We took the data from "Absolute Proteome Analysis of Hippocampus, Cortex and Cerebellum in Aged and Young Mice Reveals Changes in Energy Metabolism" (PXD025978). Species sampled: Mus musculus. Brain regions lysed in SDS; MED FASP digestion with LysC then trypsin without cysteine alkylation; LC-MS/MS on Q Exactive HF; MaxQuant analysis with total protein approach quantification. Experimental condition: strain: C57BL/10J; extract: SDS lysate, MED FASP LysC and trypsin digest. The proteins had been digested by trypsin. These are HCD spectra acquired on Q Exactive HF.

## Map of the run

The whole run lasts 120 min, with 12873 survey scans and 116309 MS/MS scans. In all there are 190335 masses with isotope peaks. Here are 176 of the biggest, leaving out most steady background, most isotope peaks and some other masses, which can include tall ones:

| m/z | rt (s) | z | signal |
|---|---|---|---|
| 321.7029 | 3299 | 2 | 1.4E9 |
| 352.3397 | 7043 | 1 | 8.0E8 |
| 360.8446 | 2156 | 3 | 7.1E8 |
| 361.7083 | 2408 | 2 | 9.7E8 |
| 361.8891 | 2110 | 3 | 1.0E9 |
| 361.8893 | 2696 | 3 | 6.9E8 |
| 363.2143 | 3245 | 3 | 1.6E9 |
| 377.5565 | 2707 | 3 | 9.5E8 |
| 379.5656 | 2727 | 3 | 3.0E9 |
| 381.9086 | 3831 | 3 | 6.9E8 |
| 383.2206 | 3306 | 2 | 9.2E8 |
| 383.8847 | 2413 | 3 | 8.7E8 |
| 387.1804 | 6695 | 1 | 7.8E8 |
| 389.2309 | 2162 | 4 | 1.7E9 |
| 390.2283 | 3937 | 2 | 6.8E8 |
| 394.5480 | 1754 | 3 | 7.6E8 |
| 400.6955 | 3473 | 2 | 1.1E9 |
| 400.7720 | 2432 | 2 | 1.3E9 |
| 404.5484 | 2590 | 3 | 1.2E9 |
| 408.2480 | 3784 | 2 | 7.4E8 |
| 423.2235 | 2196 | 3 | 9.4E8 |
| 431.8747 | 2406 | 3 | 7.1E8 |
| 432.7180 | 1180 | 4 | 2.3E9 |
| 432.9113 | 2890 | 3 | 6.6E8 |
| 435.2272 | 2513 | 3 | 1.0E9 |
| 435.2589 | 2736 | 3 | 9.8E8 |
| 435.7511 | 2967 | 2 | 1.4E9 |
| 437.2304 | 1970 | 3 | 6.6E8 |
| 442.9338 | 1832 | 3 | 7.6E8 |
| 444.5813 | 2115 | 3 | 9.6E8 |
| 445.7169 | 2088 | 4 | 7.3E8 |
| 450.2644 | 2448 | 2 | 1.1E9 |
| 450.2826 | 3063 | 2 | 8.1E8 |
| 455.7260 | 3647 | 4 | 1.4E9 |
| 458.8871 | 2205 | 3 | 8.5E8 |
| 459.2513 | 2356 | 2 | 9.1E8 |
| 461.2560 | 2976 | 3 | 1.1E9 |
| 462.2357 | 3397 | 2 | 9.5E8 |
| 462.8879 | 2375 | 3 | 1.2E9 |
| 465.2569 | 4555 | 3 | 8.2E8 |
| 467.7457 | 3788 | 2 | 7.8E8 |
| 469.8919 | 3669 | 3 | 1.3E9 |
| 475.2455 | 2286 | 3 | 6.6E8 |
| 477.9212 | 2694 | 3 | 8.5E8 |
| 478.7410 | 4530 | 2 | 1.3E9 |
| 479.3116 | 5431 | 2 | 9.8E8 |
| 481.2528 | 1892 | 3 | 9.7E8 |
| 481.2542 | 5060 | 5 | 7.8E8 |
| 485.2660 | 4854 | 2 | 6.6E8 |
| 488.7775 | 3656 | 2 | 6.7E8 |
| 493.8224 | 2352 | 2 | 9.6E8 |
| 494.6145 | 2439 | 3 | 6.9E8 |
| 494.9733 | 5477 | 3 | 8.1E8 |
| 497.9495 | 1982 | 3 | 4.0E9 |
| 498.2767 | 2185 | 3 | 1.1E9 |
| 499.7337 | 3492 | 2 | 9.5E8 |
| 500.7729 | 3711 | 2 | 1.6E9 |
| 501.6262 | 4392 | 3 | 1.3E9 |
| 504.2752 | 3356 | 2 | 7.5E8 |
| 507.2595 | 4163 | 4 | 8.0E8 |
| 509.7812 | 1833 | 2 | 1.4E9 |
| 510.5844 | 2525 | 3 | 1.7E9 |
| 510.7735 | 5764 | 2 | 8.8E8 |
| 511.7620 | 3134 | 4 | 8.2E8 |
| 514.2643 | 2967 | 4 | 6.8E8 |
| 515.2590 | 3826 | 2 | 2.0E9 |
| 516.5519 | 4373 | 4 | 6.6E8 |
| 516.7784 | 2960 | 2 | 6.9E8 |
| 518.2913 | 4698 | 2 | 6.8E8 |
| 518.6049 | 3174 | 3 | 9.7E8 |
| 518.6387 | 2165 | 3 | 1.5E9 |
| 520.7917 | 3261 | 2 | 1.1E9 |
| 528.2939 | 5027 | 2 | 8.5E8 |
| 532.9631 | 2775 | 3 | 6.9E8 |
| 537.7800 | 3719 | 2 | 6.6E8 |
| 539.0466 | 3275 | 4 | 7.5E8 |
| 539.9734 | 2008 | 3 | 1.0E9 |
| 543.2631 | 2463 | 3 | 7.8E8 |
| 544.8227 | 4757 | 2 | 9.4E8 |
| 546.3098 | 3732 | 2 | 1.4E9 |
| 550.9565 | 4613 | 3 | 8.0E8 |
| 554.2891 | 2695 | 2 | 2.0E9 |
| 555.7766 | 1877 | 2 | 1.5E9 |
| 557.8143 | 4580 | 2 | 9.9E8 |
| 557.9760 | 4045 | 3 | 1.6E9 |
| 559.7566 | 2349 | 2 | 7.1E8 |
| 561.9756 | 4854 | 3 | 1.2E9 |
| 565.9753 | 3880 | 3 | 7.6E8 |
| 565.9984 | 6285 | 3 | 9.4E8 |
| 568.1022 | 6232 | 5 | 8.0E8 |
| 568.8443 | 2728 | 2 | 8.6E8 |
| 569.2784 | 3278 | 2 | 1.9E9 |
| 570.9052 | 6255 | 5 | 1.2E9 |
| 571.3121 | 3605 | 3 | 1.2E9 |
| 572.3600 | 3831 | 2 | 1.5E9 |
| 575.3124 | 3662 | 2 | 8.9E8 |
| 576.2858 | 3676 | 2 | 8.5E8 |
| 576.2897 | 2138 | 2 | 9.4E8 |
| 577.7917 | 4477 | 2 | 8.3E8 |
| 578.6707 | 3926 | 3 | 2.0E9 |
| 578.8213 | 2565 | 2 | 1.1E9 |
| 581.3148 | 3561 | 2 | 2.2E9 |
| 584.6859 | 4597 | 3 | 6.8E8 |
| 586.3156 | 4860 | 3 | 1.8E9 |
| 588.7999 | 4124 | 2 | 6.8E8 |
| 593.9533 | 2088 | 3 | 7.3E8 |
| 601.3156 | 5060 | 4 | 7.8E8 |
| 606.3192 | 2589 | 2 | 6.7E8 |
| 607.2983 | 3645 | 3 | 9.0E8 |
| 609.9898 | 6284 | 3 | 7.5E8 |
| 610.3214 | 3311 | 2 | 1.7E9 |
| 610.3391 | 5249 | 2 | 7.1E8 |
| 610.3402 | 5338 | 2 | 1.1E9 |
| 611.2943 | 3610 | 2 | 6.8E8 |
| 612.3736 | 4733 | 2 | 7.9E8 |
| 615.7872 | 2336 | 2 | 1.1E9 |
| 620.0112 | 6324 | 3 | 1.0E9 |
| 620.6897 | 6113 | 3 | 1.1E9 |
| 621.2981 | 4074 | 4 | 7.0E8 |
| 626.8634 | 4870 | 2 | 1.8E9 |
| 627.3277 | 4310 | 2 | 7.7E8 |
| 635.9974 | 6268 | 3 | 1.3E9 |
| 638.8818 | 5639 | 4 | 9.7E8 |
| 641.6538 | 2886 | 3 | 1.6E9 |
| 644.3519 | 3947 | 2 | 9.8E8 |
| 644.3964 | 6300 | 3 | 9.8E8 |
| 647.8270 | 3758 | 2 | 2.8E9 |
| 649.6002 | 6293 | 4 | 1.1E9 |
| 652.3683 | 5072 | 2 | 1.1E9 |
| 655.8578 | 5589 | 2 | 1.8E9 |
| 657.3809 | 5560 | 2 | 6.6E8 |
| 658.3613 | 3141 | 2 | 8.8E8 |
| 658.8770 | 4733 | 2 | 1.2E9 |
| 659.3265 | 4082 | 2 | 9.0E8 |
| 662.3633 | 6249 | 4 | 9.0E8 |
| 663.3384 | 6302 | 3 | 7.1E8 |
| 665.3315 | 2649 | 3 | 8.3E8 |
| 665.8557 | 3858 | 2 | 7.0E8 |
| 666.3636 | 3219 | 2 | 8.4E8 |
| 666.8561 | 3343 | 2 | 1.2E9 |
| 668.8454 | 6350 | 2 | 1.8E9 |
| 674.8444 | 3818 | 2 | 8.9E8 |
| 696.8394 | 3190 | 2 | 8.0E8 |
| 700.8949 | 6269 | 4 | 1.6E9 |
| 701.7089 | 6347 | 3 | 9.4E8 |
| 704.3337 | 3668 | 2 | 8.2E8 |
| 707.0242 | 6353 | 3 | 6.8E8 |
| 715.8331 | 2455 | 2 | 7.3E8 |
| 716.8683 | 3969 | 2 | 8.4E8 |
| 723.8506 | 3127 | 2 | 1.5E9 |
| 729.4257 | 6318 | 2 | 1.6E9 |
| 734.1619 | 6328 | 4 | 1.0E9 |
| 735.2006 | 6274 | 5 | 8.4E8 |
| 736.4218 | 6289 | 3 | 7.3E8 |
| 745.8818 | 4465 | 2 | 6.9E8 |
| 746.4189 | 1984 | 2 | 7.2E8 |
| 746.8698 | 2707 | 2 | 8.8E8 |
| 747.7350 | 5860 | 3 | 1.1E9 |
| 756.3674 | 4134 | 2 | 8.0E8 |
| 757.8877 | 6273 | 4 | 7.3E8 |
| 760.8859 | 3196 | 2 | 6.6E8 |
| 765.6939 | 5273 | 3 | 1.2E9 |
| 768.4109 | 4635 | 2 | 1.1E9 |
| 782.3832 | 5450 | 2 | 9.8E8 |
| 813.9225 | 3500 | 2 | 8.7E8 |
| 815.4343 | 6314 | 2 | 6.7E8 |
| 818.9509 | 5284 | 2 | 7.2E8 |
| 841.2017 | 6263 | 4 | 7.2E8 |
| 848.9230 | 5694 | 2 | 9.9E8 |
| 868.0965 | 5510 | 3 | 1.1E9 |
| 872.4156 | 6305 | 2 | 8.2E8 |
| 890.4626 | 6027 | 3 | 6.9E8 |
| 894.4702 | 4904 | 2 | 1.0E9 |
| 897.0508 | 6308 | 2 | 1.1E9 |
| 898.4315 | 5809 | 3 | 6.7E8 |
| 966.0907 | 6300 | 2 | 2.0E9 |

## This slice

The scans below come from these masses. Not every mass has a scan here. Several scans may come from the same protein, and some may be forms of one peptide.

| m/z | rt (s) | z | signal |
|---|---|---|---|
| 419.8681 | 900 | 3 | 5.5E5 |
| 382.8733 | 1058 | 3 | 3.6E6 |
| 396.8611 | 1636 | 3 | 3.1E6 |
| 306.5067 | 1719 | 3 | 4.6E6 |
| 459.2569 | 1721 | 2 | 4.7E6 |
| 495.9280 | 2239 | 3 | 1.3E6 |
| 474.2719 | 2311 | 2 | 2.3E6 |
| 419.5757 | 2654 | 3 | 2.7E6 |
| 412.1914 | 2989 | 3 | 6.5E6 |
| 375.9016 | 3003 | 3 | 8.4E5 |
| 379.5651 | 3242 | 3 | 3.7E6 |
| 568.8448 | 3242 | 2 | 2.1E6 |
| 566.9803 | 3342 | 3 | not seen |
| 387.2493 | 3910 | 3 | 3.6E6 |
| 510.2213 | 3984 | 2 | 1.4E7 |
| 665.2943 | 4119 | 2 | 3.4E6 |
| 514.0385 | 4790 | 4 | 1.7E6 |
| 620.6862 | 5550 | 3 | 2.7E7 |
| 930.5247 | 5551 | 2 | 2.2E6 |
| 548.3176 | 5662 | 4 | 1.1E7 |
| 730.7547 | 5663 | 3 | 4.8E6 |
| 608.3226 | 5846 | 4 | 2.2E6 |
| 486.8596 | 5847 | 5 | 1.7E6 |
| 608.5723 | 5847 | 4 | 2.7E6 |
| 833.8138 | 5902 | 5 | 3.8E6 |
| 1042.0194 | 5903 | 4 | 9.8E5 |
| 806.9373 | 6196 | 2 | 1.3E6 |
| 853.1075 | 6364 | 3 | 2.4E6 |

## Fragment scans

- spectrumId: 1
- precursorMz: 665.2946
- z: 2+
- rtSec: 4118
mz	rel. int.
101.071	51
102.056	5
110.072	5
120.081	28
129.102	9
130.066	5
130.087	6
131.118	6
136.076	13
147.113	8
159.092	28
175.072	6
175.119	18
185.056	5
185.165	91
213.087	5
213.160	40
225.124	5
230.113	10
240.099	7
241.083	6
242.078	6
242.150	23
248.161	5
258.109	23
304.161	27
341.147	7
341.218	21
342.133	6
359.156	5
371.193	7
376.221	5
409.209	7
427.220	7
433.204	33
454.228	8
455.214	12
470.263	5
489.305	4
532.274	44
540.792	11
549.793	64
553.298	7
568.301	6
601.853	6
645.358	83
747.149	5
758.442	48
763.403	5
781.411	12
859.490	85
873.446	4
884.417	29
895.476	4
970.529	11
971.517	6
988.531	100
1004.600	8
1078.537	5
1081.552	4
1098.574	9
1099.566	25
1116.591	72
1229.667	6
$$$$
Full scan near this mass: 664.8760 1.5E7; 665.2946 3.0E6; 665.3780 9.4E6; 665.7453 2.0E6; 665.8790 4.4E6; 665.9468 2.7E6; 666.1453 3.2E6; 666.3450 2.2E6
Candidate peptides:
1. DSGWCYEIQTK [probable, 90%]
Peak annotations:
- imm. Q, 101.071
- imm. E, 102.056
- y1-18, 129.102
- y1-17, 130.087
- imm. Y, 136.076
- y1, 147.113
- imm. W, 159.092
- a2, 175.072
- b2-18, 185.056
- b3-18, 242.078
- y2, 248.161
- y3, 376.221
- y4, 489.305
- y6-18, 763.403
- y6, 781.411
- y7, 884.417

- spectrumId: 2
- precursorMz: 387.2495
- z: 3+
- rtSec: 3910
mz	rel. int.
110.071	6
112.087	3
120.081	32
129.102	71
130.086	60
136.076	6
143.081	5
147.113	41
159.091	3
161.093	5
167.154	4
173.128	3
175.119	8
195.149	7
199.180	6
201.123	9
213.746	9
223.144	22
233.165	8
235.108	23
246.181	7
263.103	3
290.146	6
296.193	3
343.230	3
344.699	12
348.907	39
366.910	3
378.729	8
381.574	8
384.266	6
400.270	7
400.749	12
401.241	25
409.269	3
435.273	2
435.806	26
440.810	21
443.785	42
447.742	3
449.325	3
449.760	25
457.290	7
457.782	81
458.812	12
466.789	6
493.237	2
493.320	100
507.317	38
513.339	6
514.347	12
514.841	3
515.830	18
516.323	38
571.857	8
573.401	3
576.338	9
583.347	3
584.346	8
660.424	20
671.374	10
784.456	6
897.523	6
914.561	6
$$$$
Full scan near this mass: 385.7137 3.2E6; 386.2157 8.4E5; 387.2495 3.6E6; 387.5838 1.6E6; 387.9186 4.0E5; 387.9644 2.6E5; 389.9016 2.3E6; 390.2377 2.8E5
Candidate peptides:
1. DFIRRLLVK [secure, 98%]
Peak annotations:
- imm. R-17, 112.087
- imm. F, 120.081
- y1-18, 129.102
- y1-17, 130.086
- y1, 147.113
- a2, 235.108
- y2, 246.181
- b2, 263.103
- b5^2, 344.699
- y8^3, 348.907
- precursor-17^3, 381.574
- y6-17^2, 384.266
- b6^2, 401.241
- y7-17^2, 440.810
- y7^2, 449.325
- b7^2, 457.782
- b8^2, 507.317
- y8-17^2, 514.347
- b7-17, 897.523
- b7, 914.561

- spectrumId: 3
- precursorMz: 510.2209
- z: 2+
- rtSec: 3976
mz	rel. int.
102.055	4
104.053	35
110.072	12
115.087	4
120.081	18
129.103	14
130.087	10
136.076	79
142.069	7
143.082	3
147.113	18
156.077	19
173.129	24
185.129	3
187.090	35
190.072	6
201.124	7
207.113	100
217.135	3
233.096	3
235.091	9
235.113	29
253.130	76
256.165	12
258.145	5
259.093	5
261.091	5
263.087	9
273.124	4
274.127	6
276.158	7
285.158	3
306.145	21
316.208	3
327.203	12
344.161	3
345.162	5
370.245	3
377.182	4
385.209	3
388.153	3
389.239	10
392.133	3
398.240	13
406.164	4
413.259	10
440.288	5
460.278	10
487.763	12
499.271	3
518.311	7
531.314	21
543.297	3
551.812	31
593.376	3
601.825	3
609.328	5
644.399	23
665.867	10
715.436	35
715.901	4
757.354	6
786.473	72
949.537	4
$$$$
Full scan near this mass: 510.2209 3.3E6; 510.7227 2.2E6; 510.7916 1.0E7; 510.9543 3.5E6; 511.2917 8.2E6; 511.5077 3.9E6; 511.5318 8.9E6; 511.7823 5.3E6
Candidate peptides:
1. MMEEFVPH [probable, 95%]
Peak annotations:
- imm. E, 102.055
- imm. M, 104.053
- imm. H, 110.072
- imm. F, 120.081
- y1, 156.077
- a2, 235.091
- y2, 253.130
- b2, 263.087
- internal EEF-18, 388.153
- b3, 392.133
- internal EEF, 406.164
- y4, 499.271
- y6, 757.354

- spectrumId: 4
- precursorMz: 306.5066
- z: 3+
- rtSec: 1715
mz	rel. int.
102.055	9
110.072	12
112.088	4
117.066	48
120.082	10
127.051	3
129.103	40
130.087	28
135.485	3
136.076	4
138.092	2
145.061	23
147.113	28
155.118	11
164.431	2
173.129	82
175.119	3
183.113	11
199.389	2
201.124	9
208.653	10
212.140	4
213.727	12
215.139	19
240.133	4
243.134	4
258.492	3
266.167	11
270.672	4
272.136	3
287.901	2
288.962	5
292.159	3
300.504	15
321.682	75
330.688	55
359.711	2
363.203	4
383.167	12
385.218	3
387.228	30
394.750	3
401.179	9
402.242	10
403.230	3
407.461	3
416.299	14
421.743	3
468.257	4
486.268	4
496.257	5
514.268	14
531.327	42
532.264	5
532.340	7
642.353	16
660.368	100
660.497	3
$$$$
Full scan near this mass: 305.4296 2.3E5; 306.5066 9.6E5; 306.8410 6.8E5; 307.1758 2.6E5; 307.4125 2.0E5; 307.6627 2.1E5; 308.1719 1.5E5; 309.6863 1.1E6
Candidate peptides:
1. GSIEDRLK [secure, 98%]
Peak annotations:
- imm. E, 102.055
- imm. R-17, 112.088
- a2, 117.066
- b2-18, 127.051
- y1-18, 129.103
- y1-17, 130.087
- b2, 145.061
- y1, 147.113
- internal SI-28, 173.129
- internal SI-18, 183.113
- internal SI, 201.124
- y3^2, 208.653
- internal IE-28, 215.139
- b3-18, 240.133
- internal IE, 243.134
- y4^2, 266.167
- internal DR, 272.136
- precursor-18^3, 300.504
- y5-18^2, 321.682
- y5^2, 330.688
- internal EDR-18, 383.167
- internal DRL, 385.218
- y6^2, 387.228
- internal EDR, 401.179
- y3, 416.299
- y7-18^2, 421.743
- y4, 531.327
- y5-18, 642.353
- y5, 660.368

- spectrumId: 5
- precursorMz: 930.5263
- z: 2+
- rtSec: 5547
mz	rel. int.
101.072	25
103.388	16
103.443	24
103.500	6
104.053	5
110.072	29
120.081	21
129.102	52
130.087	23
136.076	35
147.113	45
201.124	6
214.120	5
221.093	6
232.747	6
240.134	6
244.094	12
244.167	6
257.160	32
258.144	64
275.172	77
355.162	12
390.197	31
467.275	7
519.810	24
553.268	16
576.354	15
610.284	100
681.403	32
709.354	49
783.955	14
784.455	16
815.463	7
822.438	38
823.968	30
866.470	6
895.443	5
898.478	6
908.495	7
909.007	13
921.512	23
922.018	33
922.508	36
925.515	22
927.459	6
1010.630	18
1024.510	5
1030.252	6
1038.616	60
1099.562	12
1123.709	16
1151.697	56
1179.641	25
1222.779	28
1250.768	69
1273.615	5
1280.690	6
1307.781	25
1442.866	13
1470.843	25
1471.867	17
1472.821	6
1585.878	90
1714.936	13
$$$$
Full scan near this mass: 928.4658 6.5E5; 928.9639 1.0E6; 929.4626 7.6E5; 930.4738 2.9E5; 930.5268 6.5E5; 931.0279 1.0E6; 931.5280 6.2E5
Candidate peptides:
1. VNPRLTPFILVGYDQK [secure, 99%]
Peak annotations:
- imm. Q, 101.072
- imm. F, 120.081
- y1-18, 129.102
- y1-17, 130.087
- imm. Y, 136.076
- y1, 147.113
- b2, 214.120
- internal GY, 221.093
- internal DQ, 244.094
- y2-18, 257.160
- y2-17, 258.144
- y2, 275.172
- y3, 390.197
- b4, 467.275
- b9^2, 519.810
- y4, 553.268
- b10^2, 576.354
- y5, 610.284
- b6, 681.403
- y6, 709.354
- y14-17^2, 815.463
- y7, 822.438
- y14^2, 823.968
- b8-17, 908.495
- precursor-18^2, 921.512
- precursor-17^2, 922.018
- b8, 925.515
- b9, 1038.616
- b10, 1151.697
- y10, 1179.641
- b11, 1250.768
- y11, 1280.690
- b12, 1307.781
- b13, 1470.843
- b14, 1585.878

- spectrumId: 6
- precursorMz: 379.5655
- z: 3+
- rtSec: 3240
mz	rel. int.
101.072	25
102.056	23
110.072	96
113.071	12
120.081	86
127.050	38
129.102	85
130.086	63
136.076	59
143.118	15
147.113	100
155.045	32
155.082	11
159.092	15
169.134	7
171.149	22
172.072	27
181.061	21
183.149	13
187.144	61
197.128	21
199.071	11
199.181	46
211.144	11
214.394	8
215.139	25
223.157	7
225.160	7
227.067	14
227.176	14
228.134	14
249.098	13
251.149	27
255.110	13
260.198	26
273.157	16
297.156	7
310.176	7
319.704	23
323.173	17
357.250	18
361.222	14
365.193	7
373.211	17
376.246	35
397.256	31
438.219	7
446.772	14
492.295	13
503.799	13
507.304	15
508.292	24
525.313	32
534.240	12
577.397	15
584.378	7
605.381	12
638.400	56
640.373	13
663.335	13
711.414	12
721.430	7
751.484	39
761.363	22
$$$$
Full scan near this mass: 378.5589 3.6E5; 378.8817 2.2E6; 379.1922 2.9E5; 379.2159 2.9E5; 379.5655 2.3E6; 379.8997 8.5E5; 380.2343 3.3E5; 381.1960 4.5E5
Candidate peptides:
1. GNTLLLQHLK [secure, 99%]
Peak annotations:
- imm. Q, 101.072
- imm. H, 110.072
- y1-18, 129.102
- y1-17, 130.086
- y1, 147.113
- b2-17, 155.045
- b2, 172.072
- b3-18, 255.110
- y2, 260.198
- y5^2, 319.704
- y6^2, 376.246
- y3, 397.256
- internal LLQH, 492.295
- y4-18, 507.304
- y4-17, 508.292
- y4, 525.313
- y5, 638.400
- y6, 751.484

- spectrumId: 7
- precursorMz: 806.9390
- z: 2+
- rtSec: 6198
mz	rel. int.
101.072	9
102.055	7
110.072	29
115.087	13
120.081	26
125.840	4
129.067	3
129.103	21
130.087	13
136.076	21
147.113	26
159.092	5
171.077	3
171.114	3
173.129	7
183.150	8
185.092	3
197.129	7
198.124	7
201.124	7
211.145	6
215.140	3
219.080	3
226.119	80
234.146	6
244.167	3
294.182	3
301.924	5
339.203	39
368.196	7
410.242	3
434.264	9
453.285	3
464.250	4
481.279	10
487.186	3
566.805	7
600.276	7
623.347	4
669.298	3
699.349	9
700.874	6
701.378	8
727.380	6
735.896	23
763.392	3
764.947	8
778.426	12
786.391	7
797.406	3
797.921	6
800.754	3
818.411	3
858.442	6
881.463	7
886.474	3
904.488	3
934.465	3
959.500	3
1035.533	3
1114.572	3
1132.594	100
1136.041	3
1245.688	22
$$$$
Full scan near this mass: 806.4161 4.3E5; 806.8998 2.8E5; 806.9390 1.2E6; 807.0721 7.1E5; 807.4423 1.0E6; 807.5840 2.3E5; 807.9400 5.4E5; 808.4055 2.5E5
Candidate peptides:
1. AAPQLPMEELVSLSK [secure, 99%]
Peak annotations:
- imm. Q, 101.072
- imm. E, 102.055
- a2, 115.087
- y1-18, 129.103
- y1-17, 130.087
- y1, 147.113
- y2, 234.146
- internal PQL, 339.203
- b4, 368.196
- internal APQL, 410.242
- y4, 434.264
- a5, 453.285
- b5-17, 464.250
- b5, 481.279
- internal PMEE, 487.186
- y10^2, 566.805
- internal PMEEL, 600.276
- y11^2, 623.347
- y13-17^2, 727.380
- y13^2, 735.896
- precursor-18^2, 797.921
- y8-18, 886.474
- y8, 904.488
- y9, 1035.533
- y10-18, 1114.572
- y10, 1132.594
- y11, 1245.688

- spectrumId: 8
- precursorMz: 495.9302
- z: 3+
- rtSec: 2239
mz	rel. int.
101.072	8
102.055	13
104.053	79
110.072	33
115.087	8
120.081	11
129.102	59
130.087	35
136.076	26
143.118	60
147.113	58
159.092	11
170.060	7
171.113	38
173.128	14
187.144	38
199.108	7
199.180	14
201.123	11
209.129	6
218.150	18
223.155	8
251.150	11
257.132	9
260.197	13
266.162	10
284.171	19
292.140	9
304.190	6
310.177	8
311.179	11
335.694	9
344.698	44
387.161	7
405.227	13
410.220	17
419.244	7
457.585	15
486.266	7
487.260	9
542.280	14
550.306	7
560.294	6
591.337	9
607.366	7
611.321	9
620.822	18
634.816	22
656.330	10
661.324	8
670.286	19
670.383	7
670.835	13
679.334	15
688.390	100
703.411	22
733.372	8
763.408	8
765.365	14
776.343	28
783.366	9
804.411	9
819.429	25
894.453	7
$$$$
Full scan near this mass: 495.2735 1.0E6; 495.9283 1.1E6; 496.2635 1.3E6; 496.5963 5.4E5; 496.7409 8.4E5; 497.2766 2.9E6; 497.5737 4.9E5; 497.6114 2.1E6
Candidate peptides:
1. DDRPEGLSLREAK [probable, 90%]
Peak annotations:
- imm. E, 102.055
- y1-18, 129.102
- y1-17, 130.087
- y1, 147.113
- y2-17, 201.123
- y2, 218.150
- b3, 387.161
- y11^3, 419.244
- y12^3, 457.585
- y4-17, 486.266
- y10^2, 550.306
- b11^2, 634.816
- b12-18^2, 661.324
- b6, 670.286
- y6, 703.411
- b7, 783.366

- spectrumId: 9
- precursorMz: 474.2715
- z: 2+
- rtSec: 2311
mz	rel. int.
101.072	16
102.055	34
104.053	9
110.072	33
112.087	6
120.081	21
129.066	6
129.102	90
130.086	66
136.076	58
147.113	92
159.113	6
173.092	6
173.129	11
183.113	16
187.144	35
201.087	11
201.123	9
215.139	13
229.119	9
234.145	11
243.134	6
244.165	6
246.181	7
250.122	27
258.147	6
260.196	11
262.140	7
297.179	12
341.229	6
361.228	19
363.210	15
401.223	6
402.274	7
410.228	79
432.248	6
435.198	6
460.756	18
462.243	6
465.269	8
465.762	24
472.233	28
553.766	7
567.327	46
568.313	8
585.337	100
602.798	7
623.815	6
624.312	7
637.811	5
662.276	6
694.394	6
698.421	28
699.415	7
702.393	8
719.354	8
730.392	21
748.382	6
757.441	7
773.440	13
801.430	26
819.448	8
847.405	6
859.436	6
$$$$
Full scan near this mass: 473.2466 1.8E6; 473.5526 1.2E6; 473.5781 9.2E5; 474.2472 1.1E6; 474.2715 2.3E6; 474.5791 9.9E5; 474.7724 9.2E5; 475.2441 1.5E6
Candidate peptides:
1. RIISDLCK [favoured, 75%]
Peak annotations:
- imm. R-17, 112.087
- y1-18, 129.102
- y1-17, 130.086
- y1, 147.113
- y2, 250.122
- y3, 363.210
- b7^2, 401.223
- precursor-18^2, 465.269
- precursor-17^2, 465.762
- b5-18, 567.327
- b5-17, 568.313
- b5, 585.337
- b6, 698.421
- a7, 773.440
- b7, 801.430

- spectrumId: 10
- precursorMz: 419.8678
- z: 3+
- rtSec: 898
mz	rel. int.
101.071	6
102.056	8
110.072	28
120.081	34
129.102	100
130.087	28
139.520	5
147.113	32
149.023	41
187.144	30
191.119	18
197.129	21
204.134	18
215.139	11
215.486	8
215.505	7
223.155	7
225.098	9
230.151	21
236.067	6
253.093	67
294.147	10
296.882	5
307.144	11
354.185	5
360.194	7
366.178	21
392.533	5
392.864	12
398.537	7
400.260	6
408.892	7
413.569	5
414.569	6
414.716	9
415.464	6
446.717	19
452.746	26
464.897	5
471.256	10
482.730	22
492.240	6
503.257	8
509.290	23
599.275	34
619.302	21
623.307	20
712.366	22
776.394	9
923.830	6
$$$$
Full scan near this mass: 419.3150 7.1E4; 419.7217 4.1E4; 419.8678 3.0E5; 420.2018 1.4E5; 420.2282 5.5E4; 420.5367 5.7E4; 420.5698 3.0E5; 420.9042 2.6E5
Candidate peptides:
1. DHIPRETDM(ox)K [probable, 90%]
Peak annotations:
- imm. E, 102.056
- imm. H, 110.072
- y1-18, 129.102
- y1-17, 130.087
- y1, 147.113
- a2, 225.098
- y2-64, 230.151
- b2, 253.093
- y2, 294.147
- b3, 366.178
- precursor-64^3, 398.537
- y7-64^2, 414.716
- y7^2, 446.717
- y8-64^2, 471.256
- b8^2, 482.730
- y8^2, 503.257

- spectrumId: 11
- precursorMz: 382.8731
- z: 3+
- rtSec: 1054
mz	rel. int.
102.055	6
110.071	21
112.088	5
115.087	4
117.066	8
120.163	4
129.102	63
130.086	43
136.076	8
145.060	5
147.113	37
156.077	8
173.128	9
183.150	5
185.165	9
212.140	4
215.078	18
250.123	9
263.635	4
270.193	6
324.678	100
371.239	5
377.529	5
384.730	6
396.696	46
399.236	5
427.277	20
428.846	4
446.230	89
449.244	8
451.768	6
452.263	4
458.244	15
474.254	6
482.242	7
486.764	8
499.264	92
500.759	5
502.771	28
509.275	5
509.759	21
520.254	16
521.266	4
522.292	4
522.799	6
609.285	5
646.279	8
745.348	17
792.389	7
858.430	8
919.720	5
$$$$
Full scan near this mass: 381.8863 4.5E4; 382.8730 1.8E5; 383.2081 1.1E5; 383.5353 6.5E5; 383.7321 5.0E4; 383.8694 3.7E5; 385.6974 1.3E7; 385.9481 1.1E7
Candidate peptides:
1. RINDIRECK [probable, 95%]
Peak annotations:
- imm. E, 102.055
- imm. R-17, 112.088
- y1-18, 129.102
- y1-17, 130.086
- y1, 147.113
- y2, 250.123
- b2, 270.193
- y5^2, 324.678
- b6^2, 384.730
- internal IRE, 399.236
- b7^2, 449.244
- b4-17, 482.242
- b4, 499.264
- b8^2, 500.759

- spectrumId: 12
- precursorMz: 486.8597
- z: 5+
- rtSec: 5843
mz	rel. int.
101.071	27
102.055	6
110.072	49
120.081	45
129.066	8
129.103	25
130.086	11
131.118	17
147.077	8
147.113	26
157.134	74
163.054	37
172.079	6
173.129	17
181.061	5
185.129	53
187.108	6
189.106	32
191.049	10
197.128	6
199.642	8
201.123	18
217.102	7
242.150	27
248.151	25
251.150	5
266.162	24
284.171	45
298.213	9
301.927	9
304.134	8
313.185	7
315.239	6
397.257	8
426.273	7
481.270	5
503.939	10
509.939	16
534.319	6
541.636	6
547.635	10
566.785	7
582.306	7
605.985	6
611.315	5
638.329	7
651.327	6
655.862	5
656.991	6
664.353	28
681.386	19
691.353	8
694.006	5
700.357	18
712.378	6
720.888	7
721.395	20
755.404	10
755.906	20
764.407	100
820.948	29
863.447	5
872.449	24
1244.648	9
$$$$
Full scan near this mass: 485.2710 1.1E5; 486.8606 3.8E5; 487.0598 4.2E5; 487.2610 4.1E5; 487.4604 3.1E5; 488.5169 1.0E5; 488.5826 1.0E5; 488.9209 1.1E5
Candidate peptides:
1. LALQSSSCLSLFRDEVFHIHK [secure, 99%]
Peak annotations:
- imm. Q, 101.071
- imm. E, 102.055
- imm. H, 110.072
- imm. F, 120.081
- y1-18, 129.103
- y1-17, 130.086
- y1, 147.113
- a2, 157.134
- internal SC-28, 163.054
- internal LS-28, 173.129
- b2, 185.129
- internal CL-28, 189.106
- internal SC, 191.049
- internal LS, 201.123
- internal CL, 217.102
- internal LQ, 242.150
- internal HI, 251.150
- y2-18, 266.162
- y2, 284.171
- b3, 298.213
- internal SCL, 304.134
- internal ALQ, 313.185
- y3, 397.257
- b4, 426.273
- y12^3, 509.939
- y4, 534.319
- y13^3, 547.635
- y9-17^2, 582.306
- y10^2, 664.353
- y5, 681.386
- y11-17^2, 712.378
- y11^2, 720.888
- y12-18^2, 755.404
- y12-17^2, 755.906
- y12^2, 764.407
- y13^2, 820.948
- y14-18^2, 863.447
- y14^2, 872.449

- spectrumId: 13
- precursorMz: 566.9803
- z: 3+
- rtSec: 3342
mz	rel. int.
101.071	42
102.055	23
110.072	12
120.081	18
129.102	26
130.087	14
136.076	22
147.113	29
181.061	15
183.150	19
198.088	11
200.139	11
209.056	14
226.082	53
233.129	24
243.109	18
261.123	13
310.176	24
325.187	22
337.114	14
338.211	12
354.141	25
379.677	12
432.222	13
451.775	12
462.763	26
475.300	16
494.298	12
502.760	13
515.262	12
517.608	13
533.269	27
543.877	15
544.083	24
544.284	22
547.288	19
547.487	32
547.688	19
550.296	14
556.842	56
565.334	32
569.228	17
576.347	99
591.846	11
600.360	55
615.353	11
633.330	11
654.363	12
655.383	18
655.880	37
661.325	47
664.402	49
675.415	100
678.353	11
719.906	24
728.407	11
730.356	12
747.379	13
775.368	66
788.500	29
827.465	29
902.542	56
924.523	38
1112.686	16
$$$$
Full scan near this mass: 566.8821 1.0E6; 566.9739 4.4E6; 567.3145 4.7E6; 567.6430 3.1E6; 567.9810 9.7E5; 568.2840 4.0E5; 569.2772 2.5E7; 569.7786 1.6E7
Candidate peptides:
1. ENQQSPINIVTARTK [probable, 90%]
Peak annotations:
- imm. Q, 101.071
- a1, 102.055
- y1-18, 129.102
- y1-17, 130.087
- y1, 147.113
- b2-18, 226.082
- internal NQ, 243.109
- internal PIN, 325.187
- y6^2, 338.211
- b3-18, 354.141
- y8^2, 451.775
- y4, 475.300
- y10^2, 556.842
- b5-18, 569.228
- y5, 576.347
- y11-17^2, 591.846
- y11^2, 600.360
- y12-18^2, 655.383
- y12-17^2, 655.880
- y6, 675.415
- y13-17^2, 719.906
- y7, 788.500
- y8, 902.542
- y10, 1112.686
Likely co-fragmented peptide: SRSTTQNPYVAALYK/3 at m/z 566.97, with y2 310.176, b4 432.222, y4 494.298, b5 533.269, y5 565.334, b6 661.325, y6 664.402, b7 775.368, y7 827.465, y8 924.523

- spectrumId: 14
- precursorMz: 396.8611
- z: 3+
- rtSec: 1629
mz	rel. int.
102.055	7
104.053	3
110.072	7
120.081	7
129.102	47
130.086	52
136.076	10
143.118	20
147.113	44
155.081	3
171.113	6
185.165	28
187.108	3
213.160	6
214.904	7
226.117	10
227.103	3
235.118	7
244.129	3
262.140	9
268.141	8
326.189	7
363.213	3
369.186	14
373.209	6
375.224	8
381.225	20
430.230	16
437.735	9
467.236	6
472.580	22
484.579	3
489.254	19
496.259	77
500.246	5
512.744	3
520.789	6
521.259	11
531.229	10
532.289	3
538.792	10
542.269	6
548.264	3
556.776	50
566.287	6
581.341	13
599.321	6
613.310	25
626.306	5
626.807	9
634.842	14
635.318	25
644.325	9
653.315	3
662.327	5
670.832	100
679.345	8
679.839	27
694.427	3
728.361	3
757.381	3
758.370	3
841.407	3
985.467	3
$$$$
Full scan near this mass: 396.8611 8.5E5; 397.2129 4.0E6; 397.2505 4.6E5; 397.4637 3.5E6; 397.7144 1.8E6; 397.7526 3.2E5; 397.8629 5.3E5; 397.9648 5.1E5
Candidate peptides:
1. DPRSSCLGPEK [uncertain, 55%]
Peak annotations:
- imm. E, 102.055
- y1-18, 129.102
- y1-17, 130.086
- y1, 147.113
- y3^2, 187.108
- b3, 369.186
- y3, 373.209
- y4, 430.230

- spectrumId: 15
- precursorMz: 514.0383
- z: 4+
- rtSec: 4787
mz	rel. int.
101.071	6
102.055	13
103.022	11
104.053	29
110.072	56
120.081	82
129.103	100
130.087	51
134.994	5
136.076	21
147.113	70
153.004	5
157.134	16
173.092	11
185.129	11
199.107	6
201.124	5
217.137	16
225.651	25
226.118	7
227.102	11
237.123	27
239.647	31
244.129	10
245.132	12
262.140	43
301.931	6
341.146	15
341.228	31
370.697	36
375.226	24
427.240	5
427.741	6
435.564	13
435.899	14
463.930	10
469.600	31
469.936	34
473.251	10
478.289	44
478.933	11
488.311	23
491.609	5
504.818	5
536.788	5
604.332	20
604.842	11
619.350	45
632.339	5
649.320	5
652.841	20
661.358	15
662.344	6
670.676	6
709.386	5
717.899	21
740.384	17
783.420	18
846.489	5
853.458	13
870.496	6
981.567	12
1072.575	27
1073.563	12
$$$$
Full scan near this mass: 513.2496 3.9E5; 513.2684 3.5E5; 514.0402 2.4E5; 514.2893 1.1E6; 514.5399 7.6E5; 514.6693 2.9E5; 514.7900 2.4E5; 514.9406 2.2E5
Candidate peptides:
1. RIAHFDLKPENIMLLDK [secure, 99%]
Peak annotations:
- imm. E, 102.055
- imm. M, 104.053
- imm. H, 110.072
- imm. F, 120.081
- y1-18, 129.103
- y1-17, 130.087
- y1, 147.113
- internal IA-28, 157.134
- internal IA, 185.129
- internal PE-28, 199.107
- internal IM-28, 217.137
- internal PE, 227.102
- b4^2, 239.647
- y2-18, 244.129
- internal IM, 245.132
- y2, 262.140
- internal PEN, 341.146
- b3, 341.228
- b6^2, 370.697
- y3, 375.226
- b7^2, 427.240
- b7^2+i, 427.741
- b4, 478.289
- b12^3, 478.933
- y4, 488.311
- y9^2, 536.788
- b10^2, 604.332
- y5, 619.350
- b11-17^2, 652.841
- b11^2, 661.358
- b12-17^2, 709.386
- b12^2, 717.899
- b6, 740.384
- b13^2, 783.420
- y7, 846.489
- b7, 853.458
- b8, 981.567
- y9, 1072.575

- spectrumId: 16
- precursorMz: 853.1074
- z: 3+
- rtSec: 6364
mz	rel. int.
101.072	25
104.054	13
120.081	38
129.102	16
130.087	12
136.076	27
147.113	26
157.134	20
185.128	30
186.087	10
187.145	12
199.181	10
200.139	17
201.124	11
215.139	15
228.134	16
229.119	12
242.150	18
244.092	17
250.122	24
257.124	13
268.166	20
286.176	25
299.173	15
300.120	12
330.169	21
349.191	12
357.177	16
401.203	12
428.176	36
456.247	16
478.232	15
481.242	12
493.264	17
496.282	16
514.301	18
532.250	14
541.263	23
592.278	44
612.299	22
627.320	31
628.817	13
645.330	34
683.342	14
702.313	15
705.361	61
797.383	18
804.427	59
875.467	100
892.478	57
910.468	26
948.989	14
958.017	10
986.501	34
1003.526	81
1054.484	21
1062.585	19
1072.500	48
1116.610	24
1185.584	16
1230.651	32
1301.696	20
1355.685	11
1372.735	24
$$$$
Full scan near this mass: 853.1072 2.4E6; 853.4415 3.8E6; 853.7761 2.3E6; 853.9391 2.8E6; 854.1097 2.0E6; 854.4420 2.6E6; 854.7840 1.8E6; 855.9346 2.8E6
Candidate peptides:
1. IATLDMPSDQIAANLQAVINEVCK [secure, 99%]
Peak annotations:
- imm. Q, 101.072
- imm. M, 104.054
- y1-18, 129.102
- y1-17, 130.087
- y1, 147.113
- a2, 157.134
- b2, 185.128
- internal AN, 186.087
- internal TL-28, 187.145
- internal NL-28, 200.139
- internal LD-28, 201.124
- internal TL, 215.139
- internal NL, 228.134
- internal LD, 229.119
- internal QI, 242.150
- internal DQ, 244.092
- y2, 250.122
- internal AAN, 257.124
- b3-18, 268.166
- b3, 286.176
- internal ANL, 299.173
- internal PSD, 300.120
- internal TLD, 330.169
- y3, 349.191
- internal DQI, 357.177
- internal ATLD, 401.203
- internal PSDQ, 428.176
- internal VINE, 456.247
- y4, 478.232
- y9-18^2, 493.264
- b5-18, 496.282
- internal PSDQI, 541.263
- y5, 592.278
- internal PSDQIA, 612.299
- b6-18, 627.320
- b6, 645.330
- y6, 705.361
- y7, 804.427
- y8, 875.467
- y9-17, 986.501
- y9, 1003.526
- b10-18, 1054.484
- b10, 1072.500
- y10, 1116.610
- b11, 1185.584
- y11, 1230.651
- y12, 1301.696
- y13, 1372.735

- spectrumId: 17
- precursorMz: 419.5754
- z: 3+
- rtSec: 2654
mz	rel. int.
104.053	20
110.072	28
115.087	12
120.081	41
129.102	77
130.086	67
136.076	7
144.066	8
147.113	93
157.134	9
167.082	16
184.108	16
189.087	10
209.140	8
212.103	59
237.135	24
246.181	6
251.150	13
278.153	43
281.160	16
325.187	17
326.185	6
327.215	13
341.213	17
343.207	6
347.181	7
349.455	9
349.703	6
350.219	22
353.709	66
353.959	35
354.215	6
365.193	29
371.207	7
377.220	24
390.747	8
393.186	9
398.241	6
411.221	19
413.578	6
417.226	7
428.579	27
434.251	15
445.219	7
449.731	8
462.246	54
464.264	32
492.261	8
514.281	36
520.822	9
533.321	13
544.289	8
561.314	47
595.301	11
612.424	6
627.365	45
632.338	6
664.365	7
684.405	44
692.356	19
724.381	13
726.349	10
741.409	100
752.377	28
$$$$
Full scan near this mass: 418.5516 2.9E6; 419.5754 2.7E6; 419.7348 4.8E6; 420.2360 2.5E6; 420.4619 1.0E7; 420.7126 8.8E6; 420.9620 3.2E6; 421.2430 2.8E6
Candidate peptides:
1. DTLQRHFLVK [favoured, 65%]
Peak annotations:
- imm. H, 110.072
- imm. F, 120.081
- y1-18, 129.102
- y1-17, 130.086
- y1, 147.113
- a2, 189.087
- y2, 246.181
- precursor-18^3, 413.578
- b7^2, 449.731
- y8^2, 520.822

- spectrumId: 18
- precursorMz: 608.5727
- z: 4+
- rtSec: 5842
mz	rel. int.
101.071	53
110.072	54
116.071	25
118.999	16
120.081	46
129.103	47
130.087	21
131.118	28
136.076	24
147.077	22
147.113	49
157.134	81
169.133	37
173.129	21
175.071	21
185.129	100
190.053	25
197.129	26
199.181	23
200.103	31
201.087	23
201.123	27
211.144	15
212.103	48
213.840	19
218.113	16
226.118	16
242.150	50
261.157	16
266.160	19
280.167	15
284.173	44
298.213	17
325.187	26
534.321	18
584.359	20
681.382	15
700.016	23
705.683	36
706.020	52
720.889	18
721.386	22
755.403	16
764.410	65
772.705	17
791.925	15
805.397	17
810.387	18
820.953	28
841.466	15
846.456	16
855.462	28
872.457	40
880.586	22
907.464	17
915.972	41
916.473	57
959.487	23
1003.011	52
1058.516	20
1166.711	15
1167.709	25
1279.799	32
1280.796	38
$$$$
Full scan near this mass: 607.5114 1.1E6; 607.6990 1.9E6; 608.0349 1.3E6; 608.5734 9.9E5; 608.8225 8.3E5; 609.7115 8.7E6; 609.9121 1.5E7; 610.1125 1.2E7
Candidate peptides:
1. LALQSSSCLSLFRDEVFHIHK picked at isotope +1 [secure, 99%]
Peak annotations:
- imm. Q, 101.071
- imm. H, 110.072
- imm. F, 120.081
- y1-18, 129.103
- y1-17, 130.087
- y1, 147.113
- a2, 157.134
- b2, 185.129
- y2-18, 266.160
- y2, 284.173
- b3, 298.213
- y4, 534.321
- y5, 681.382
- y11^2, 720.889
- y11^2+i, 721.386
- y12-18^2, 755.403
- y12^2, 764.410
- y13^2, 820.953
- y14^2, 872.457
- y15-17^2, 907.464
- y15^2, 915.972
- y15^2+i, 916.473
- y16^2, 959.487
- y17^2, 1003.011
- y18-17^2, 1058.516

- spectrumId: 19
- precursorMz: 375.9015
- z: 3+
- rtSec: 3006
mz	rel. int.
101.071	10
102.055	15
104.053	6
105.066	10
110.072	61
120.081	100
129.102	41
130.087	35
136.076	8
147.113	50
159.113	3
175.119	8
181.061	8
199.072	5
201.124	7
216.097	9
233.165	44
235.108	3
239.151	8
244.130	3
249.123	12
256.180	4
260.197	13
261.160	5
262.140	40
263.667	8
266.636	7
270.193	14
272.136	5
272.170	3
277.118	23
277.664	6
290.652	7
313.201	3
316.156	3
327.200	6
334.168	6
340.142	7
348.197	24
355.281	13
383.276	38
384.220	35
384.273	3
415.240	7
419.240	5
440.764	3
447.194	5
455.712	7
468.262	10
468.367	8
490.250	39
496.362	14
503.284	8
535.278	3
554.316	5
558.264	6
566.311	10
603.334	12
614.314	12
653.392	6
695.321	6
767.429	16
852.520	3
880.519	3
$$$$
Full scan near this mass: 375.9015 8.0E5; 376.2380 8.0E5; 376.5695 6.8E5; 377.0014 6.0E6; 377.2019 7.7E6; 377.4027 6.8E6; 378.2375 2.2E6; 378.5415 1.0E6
Candidate peptides:
1. HRFLVNLVK [secure, 99%]
Peak annotations:
- imm. H, 110.072
- imm. F, 120.081
- y1-18, 129.102
- y1-17, 130.087
- y1, 147.113
- b4^2, 277.664
- b5^2, 327.200
- b6^2, 384.220
- b7^2, 440.764
- b4, 554.316
- b5, 653.392
- b6, 767.429
- a7, 852.520
- b7, 880.519

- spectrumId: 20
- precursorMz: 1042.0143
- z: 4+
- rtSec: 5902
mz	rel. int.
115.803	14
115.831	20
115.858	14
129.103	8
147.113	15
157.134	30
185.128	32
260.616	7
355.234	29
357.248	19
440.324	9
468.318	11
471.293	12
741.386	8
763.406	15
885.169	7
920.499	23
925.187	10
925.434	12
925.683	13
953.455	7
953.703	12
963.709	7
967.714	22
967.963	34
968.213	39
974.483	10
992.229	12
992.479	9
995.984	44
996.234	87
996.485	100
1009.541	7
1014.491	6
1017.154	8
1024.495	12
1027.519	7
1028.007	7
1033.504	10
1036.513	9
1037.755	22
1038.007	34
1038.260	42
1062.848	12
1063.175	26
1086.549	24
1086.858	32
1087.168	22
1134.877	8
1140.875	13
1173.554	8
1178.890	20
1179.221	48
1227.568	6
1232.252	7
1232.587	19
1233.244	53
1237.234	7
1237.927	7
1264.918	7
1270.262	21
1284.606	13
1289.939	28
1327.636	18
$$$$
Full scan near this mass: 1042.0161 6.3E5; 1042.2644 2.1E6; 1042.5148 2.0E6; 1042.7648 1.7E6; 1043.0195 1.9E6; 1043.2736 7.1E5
Candidate peptides:
1. AIIGLYNYAHEMTHGASDREYPRLGQMIVDYENPLK [probable, 90%]
Peak annotations:
- y1-18, 129.103
- y1, 147.113
- a2, 157.134
- b2, 185.128
- b4, 355.234
- y3, 357.248
- a5, 440.324
- b5, 468.318
- y4, 471.293
- y6, 763.406
- y33^4, 967.714
- y33^4+i, 967.963
- y33^4+2i, 968.213
- y34^4, 995.984
- y34^4+i, 996.234
- y34^4+2i, 996.485
- y26^3, 1017.154
- precursor-17^4, 1037.755
- precursor-17^4+i, 1038.007
- precursor-17^4+2i, 1038.260
- y27^3, 1062.848
- y27^3+i, 1063.175
- b30^3, 1134.877
- y29^3, 1140.875
- y30^3, 1178.890
- y30^3+i, 1179.221
- b32^3, 1232.252
- b32^3+i, 1232.587
- y31^3, 1233.244
- b33^3, 1270.262
- y33^3, 1289.939
- y34^3, 1327.636

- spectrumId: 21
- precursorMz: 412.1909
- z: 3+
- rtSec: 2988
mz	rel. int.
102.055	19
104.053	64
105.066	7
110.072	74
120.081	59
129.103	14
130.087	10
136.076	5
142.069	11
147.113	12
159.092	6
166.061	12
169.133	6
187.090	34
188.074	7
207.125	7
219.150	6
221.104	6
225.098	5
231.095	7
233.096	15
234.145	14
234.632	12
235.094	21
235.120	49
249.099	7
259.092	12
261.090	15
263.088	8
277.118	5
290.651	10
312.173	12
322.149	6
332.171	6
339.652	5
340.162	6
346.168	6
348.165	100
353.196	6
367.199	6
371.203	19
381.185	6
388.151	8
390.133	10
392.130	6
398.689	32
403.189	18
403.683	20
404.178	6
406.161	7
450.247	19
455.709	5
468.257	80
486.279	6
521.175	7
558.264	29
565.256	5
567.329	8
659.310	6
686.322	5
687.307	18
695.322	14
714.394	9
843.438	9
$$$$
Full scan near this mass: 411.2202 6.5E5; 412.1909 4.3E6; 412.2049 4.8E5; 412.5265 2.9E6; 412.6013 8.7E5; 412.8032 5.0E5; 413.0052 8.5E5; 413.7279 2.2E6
Against scan 3, the neutral mass is about 215.12 Da heavier. Shared peaks include that scan's b2 and b3. Shifted by that mass: scan 3's y1 to 371.203 (y3 here), y2 to 468.257 (y4 here), y4 to 714.394 (y6 here).
Candidate peptides:
1. MMEEFVPHSK [secure, 99%]
Peak annotations:
- imm. E, 102.055
- imm. M, 104.053
- imm. H, 110.072
- imm. F, 120.081
- y1-18, 129.103
- y1-17, 130.087
- y1, 147.113
- internal PH-28, 207.125
- internal HS, 225.098
- internal ME-28, 233.096
- y2, 234.145
- y4^2, 234.632
- a2, 235.094
- internal PH, 235.120
- internal EE, 259.092
- internal ME, 261.090
- b2, 263.088
- internal EF, 277.118
- internal PHS, 322.149
- y3-18, 353.196
- y3, 371.203
- internal EEF-18, 388.151
- internal MEE, 390.133
- b3, 392.130
- internal EEF, 406.161
- y4-18, 450.247
- y4, 468.257
- b4, 521.175
- y5, 567.329
- y6, 714.394
- y7, 843.438

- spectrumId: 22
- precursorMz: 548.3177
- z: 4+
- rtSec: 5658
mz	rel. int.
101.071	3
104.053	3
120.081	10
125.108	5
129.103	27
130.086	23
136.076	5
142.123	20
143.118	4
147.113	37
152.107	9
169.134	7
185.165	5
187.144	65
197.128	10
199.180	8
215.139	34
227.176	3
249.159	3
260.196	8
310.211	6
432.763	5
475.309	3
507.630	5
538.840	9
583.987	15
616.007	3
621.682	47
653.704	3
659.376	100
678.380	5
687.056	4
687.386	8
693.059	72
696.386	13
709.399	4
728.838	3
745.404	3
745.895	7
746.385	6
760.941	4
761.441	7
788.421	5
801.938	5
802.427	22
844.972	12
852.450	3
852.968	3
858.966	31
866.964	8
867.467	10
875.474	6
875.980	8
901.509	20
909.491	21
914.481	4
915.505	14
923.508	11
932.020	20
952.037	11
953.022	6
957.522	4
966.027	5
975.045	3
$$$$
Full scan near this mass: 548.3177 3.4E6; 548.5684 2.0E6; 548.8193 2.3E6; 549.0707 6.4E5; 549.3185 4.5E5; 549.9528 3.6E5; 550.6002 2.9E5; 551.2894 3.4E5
Candidate peptides:
1. LTILNDRGVGMLTRLYNIK [probable, 90%]
Peak annotations:
- imm. M, 104.053
- y1-18, 129.103
- y1-17, 130.086
- imm. Y, 136.076
- y1, 147.113
- a2, 187.144
- b2-18, 197.128
- internal IL-28, 199.180
- b2, 215.139
- internal IL, 227.176
- y2, 260.196
- b3-18, 310.211
- y13^3, 507.630
- y15^3, 583.987
- y16^3, 621.682
- y17^3, 659.376
- y18^3, 693.059
- y13^2, 760.941
- y13^2+i, 761.441
- y15-17^2, 866.964
- y15-17^2+i, 867.467
- y15^2, 875.474
- y15^2+i, 875.980
- y16-17^2, 923.508
- y16^2, 932.020
- b17-17^2, 957.522
- b17^2, 966.027

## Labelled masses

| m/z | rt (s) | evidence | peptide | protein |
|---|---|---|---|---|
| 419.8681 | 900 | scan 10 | DHIPRETDM(ox)K | Nckap1 |
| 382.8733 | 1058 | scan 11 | RINDIRECK | Nckap1 |
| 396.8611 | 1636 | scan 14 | DPRSSCLGPEK (uncertain) | Ca4, if the peptide is right |
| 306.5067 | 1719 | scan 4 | GSIEDRLK | Nckap1 |
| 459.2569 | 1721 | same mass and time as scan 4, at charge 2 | GSIEDRLK | Nckap1 |
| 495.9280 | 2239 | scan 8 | DDRPEGLSLREAK | Afm |
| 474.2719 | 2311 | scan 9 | RIISDLCK (uncertain) | Ube2q1, if the peptide is right |
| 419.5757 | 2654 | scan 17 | DTLQRHFLVK (uncertain) | Afm, if the peptide is right |
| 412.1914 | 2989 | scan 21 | MMEEFVPHSK | Nckap1 |
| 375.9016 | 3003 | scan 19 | HRFLVNLVK | Afm |
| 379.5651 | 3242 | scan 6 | GNTLLLQHLK | Ube2q1 |
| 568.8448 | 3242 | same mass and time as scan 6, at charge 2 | GNTLLLQHLK | Ube2q1 |
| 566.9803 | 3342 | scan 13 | ENQQSPINIVTARTK | Ca4 |
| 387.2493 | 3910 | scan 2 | DFIRRLLVK | Dapk3 (or a close relative) |
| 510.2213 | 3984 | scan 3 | MMEEFVPH | Nckap1 |
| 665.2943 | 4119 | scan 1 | DSGWCYEIQTK | Ca4 |
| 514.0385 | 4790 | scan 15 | RIAHFDLKPENIMLLDK | Dapk3 |
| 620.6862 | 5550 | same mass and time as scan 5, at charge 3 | VNPRLTPFILVGYDQK | Ca4 |
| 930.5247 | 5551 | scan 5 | VNPRLTPFILVGYDQK | Ca4 |
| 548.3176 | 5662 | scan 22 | LTILNDRGVGMLTRLYNIK | Nckap1 |
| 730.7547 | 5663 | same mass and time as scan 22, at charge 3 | LTILNDRGVGMLTRLYNIK | Nckap1 |
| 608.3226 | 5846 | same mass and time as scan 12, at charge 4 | LALQSSSCLSLFRDEVFHIHK | Nckap1 |
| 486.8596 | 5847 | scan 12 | LALQSSSCLSLFRDEVFHIHK | Nckap1 |
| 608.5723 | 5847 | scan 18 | LALQSSSCLSLFRDEVFHIHK picked at isotope +1 | Nckap1 |
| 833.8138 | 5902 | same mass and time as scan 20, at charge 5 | AIIGLYNYAHEMTHGASDREYPRLGQMIVDYENPLK | Nckap1 |
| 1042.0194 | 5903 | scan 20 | AIIGLYNYAHEMTHGASDREYPRLGQMIVDYENPLK | Nckap1 |
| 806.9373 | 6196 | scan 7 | AAPQLPMEELVSLSK | Afm |
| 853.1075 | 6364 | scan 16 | IATLDMPSDQIAANLQAVINEVCK | Mrpl1 |

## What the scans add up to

- Scans 1, 5 and 13: 3 peptides of Carbonic anhydrase 4 (Ca4, Q64444). These scans cover residues 19-29 and 47-77 of its 305 residues. Scan 14 may belong here too.
- Scans 2 and 15: 2 peptides of Death-associated protein kinase 3 (Dapk3, O54784). These scans cover residues 134-150 and 250-258 of its 448 residues. 1 of the peptides could also come from a close relative.
- Scans 3, 4, 10, 11, 12, 18, 20, 21 and 22: 8 peptides of Nck-associated protein 1 (Nckap1, P28660). These scans cover residues 17-35, 155-190, 192-201, 285-305, 320-328, 944-953 and 1049-1056 of its 1128 residues.
- Scans 7, 8 and 19: 3 peptides of Afamin (Afm, O89020). These scans cover residues 320-332, 438-452 and 548-556 of its 608 residues. Scan 17 may belong here too.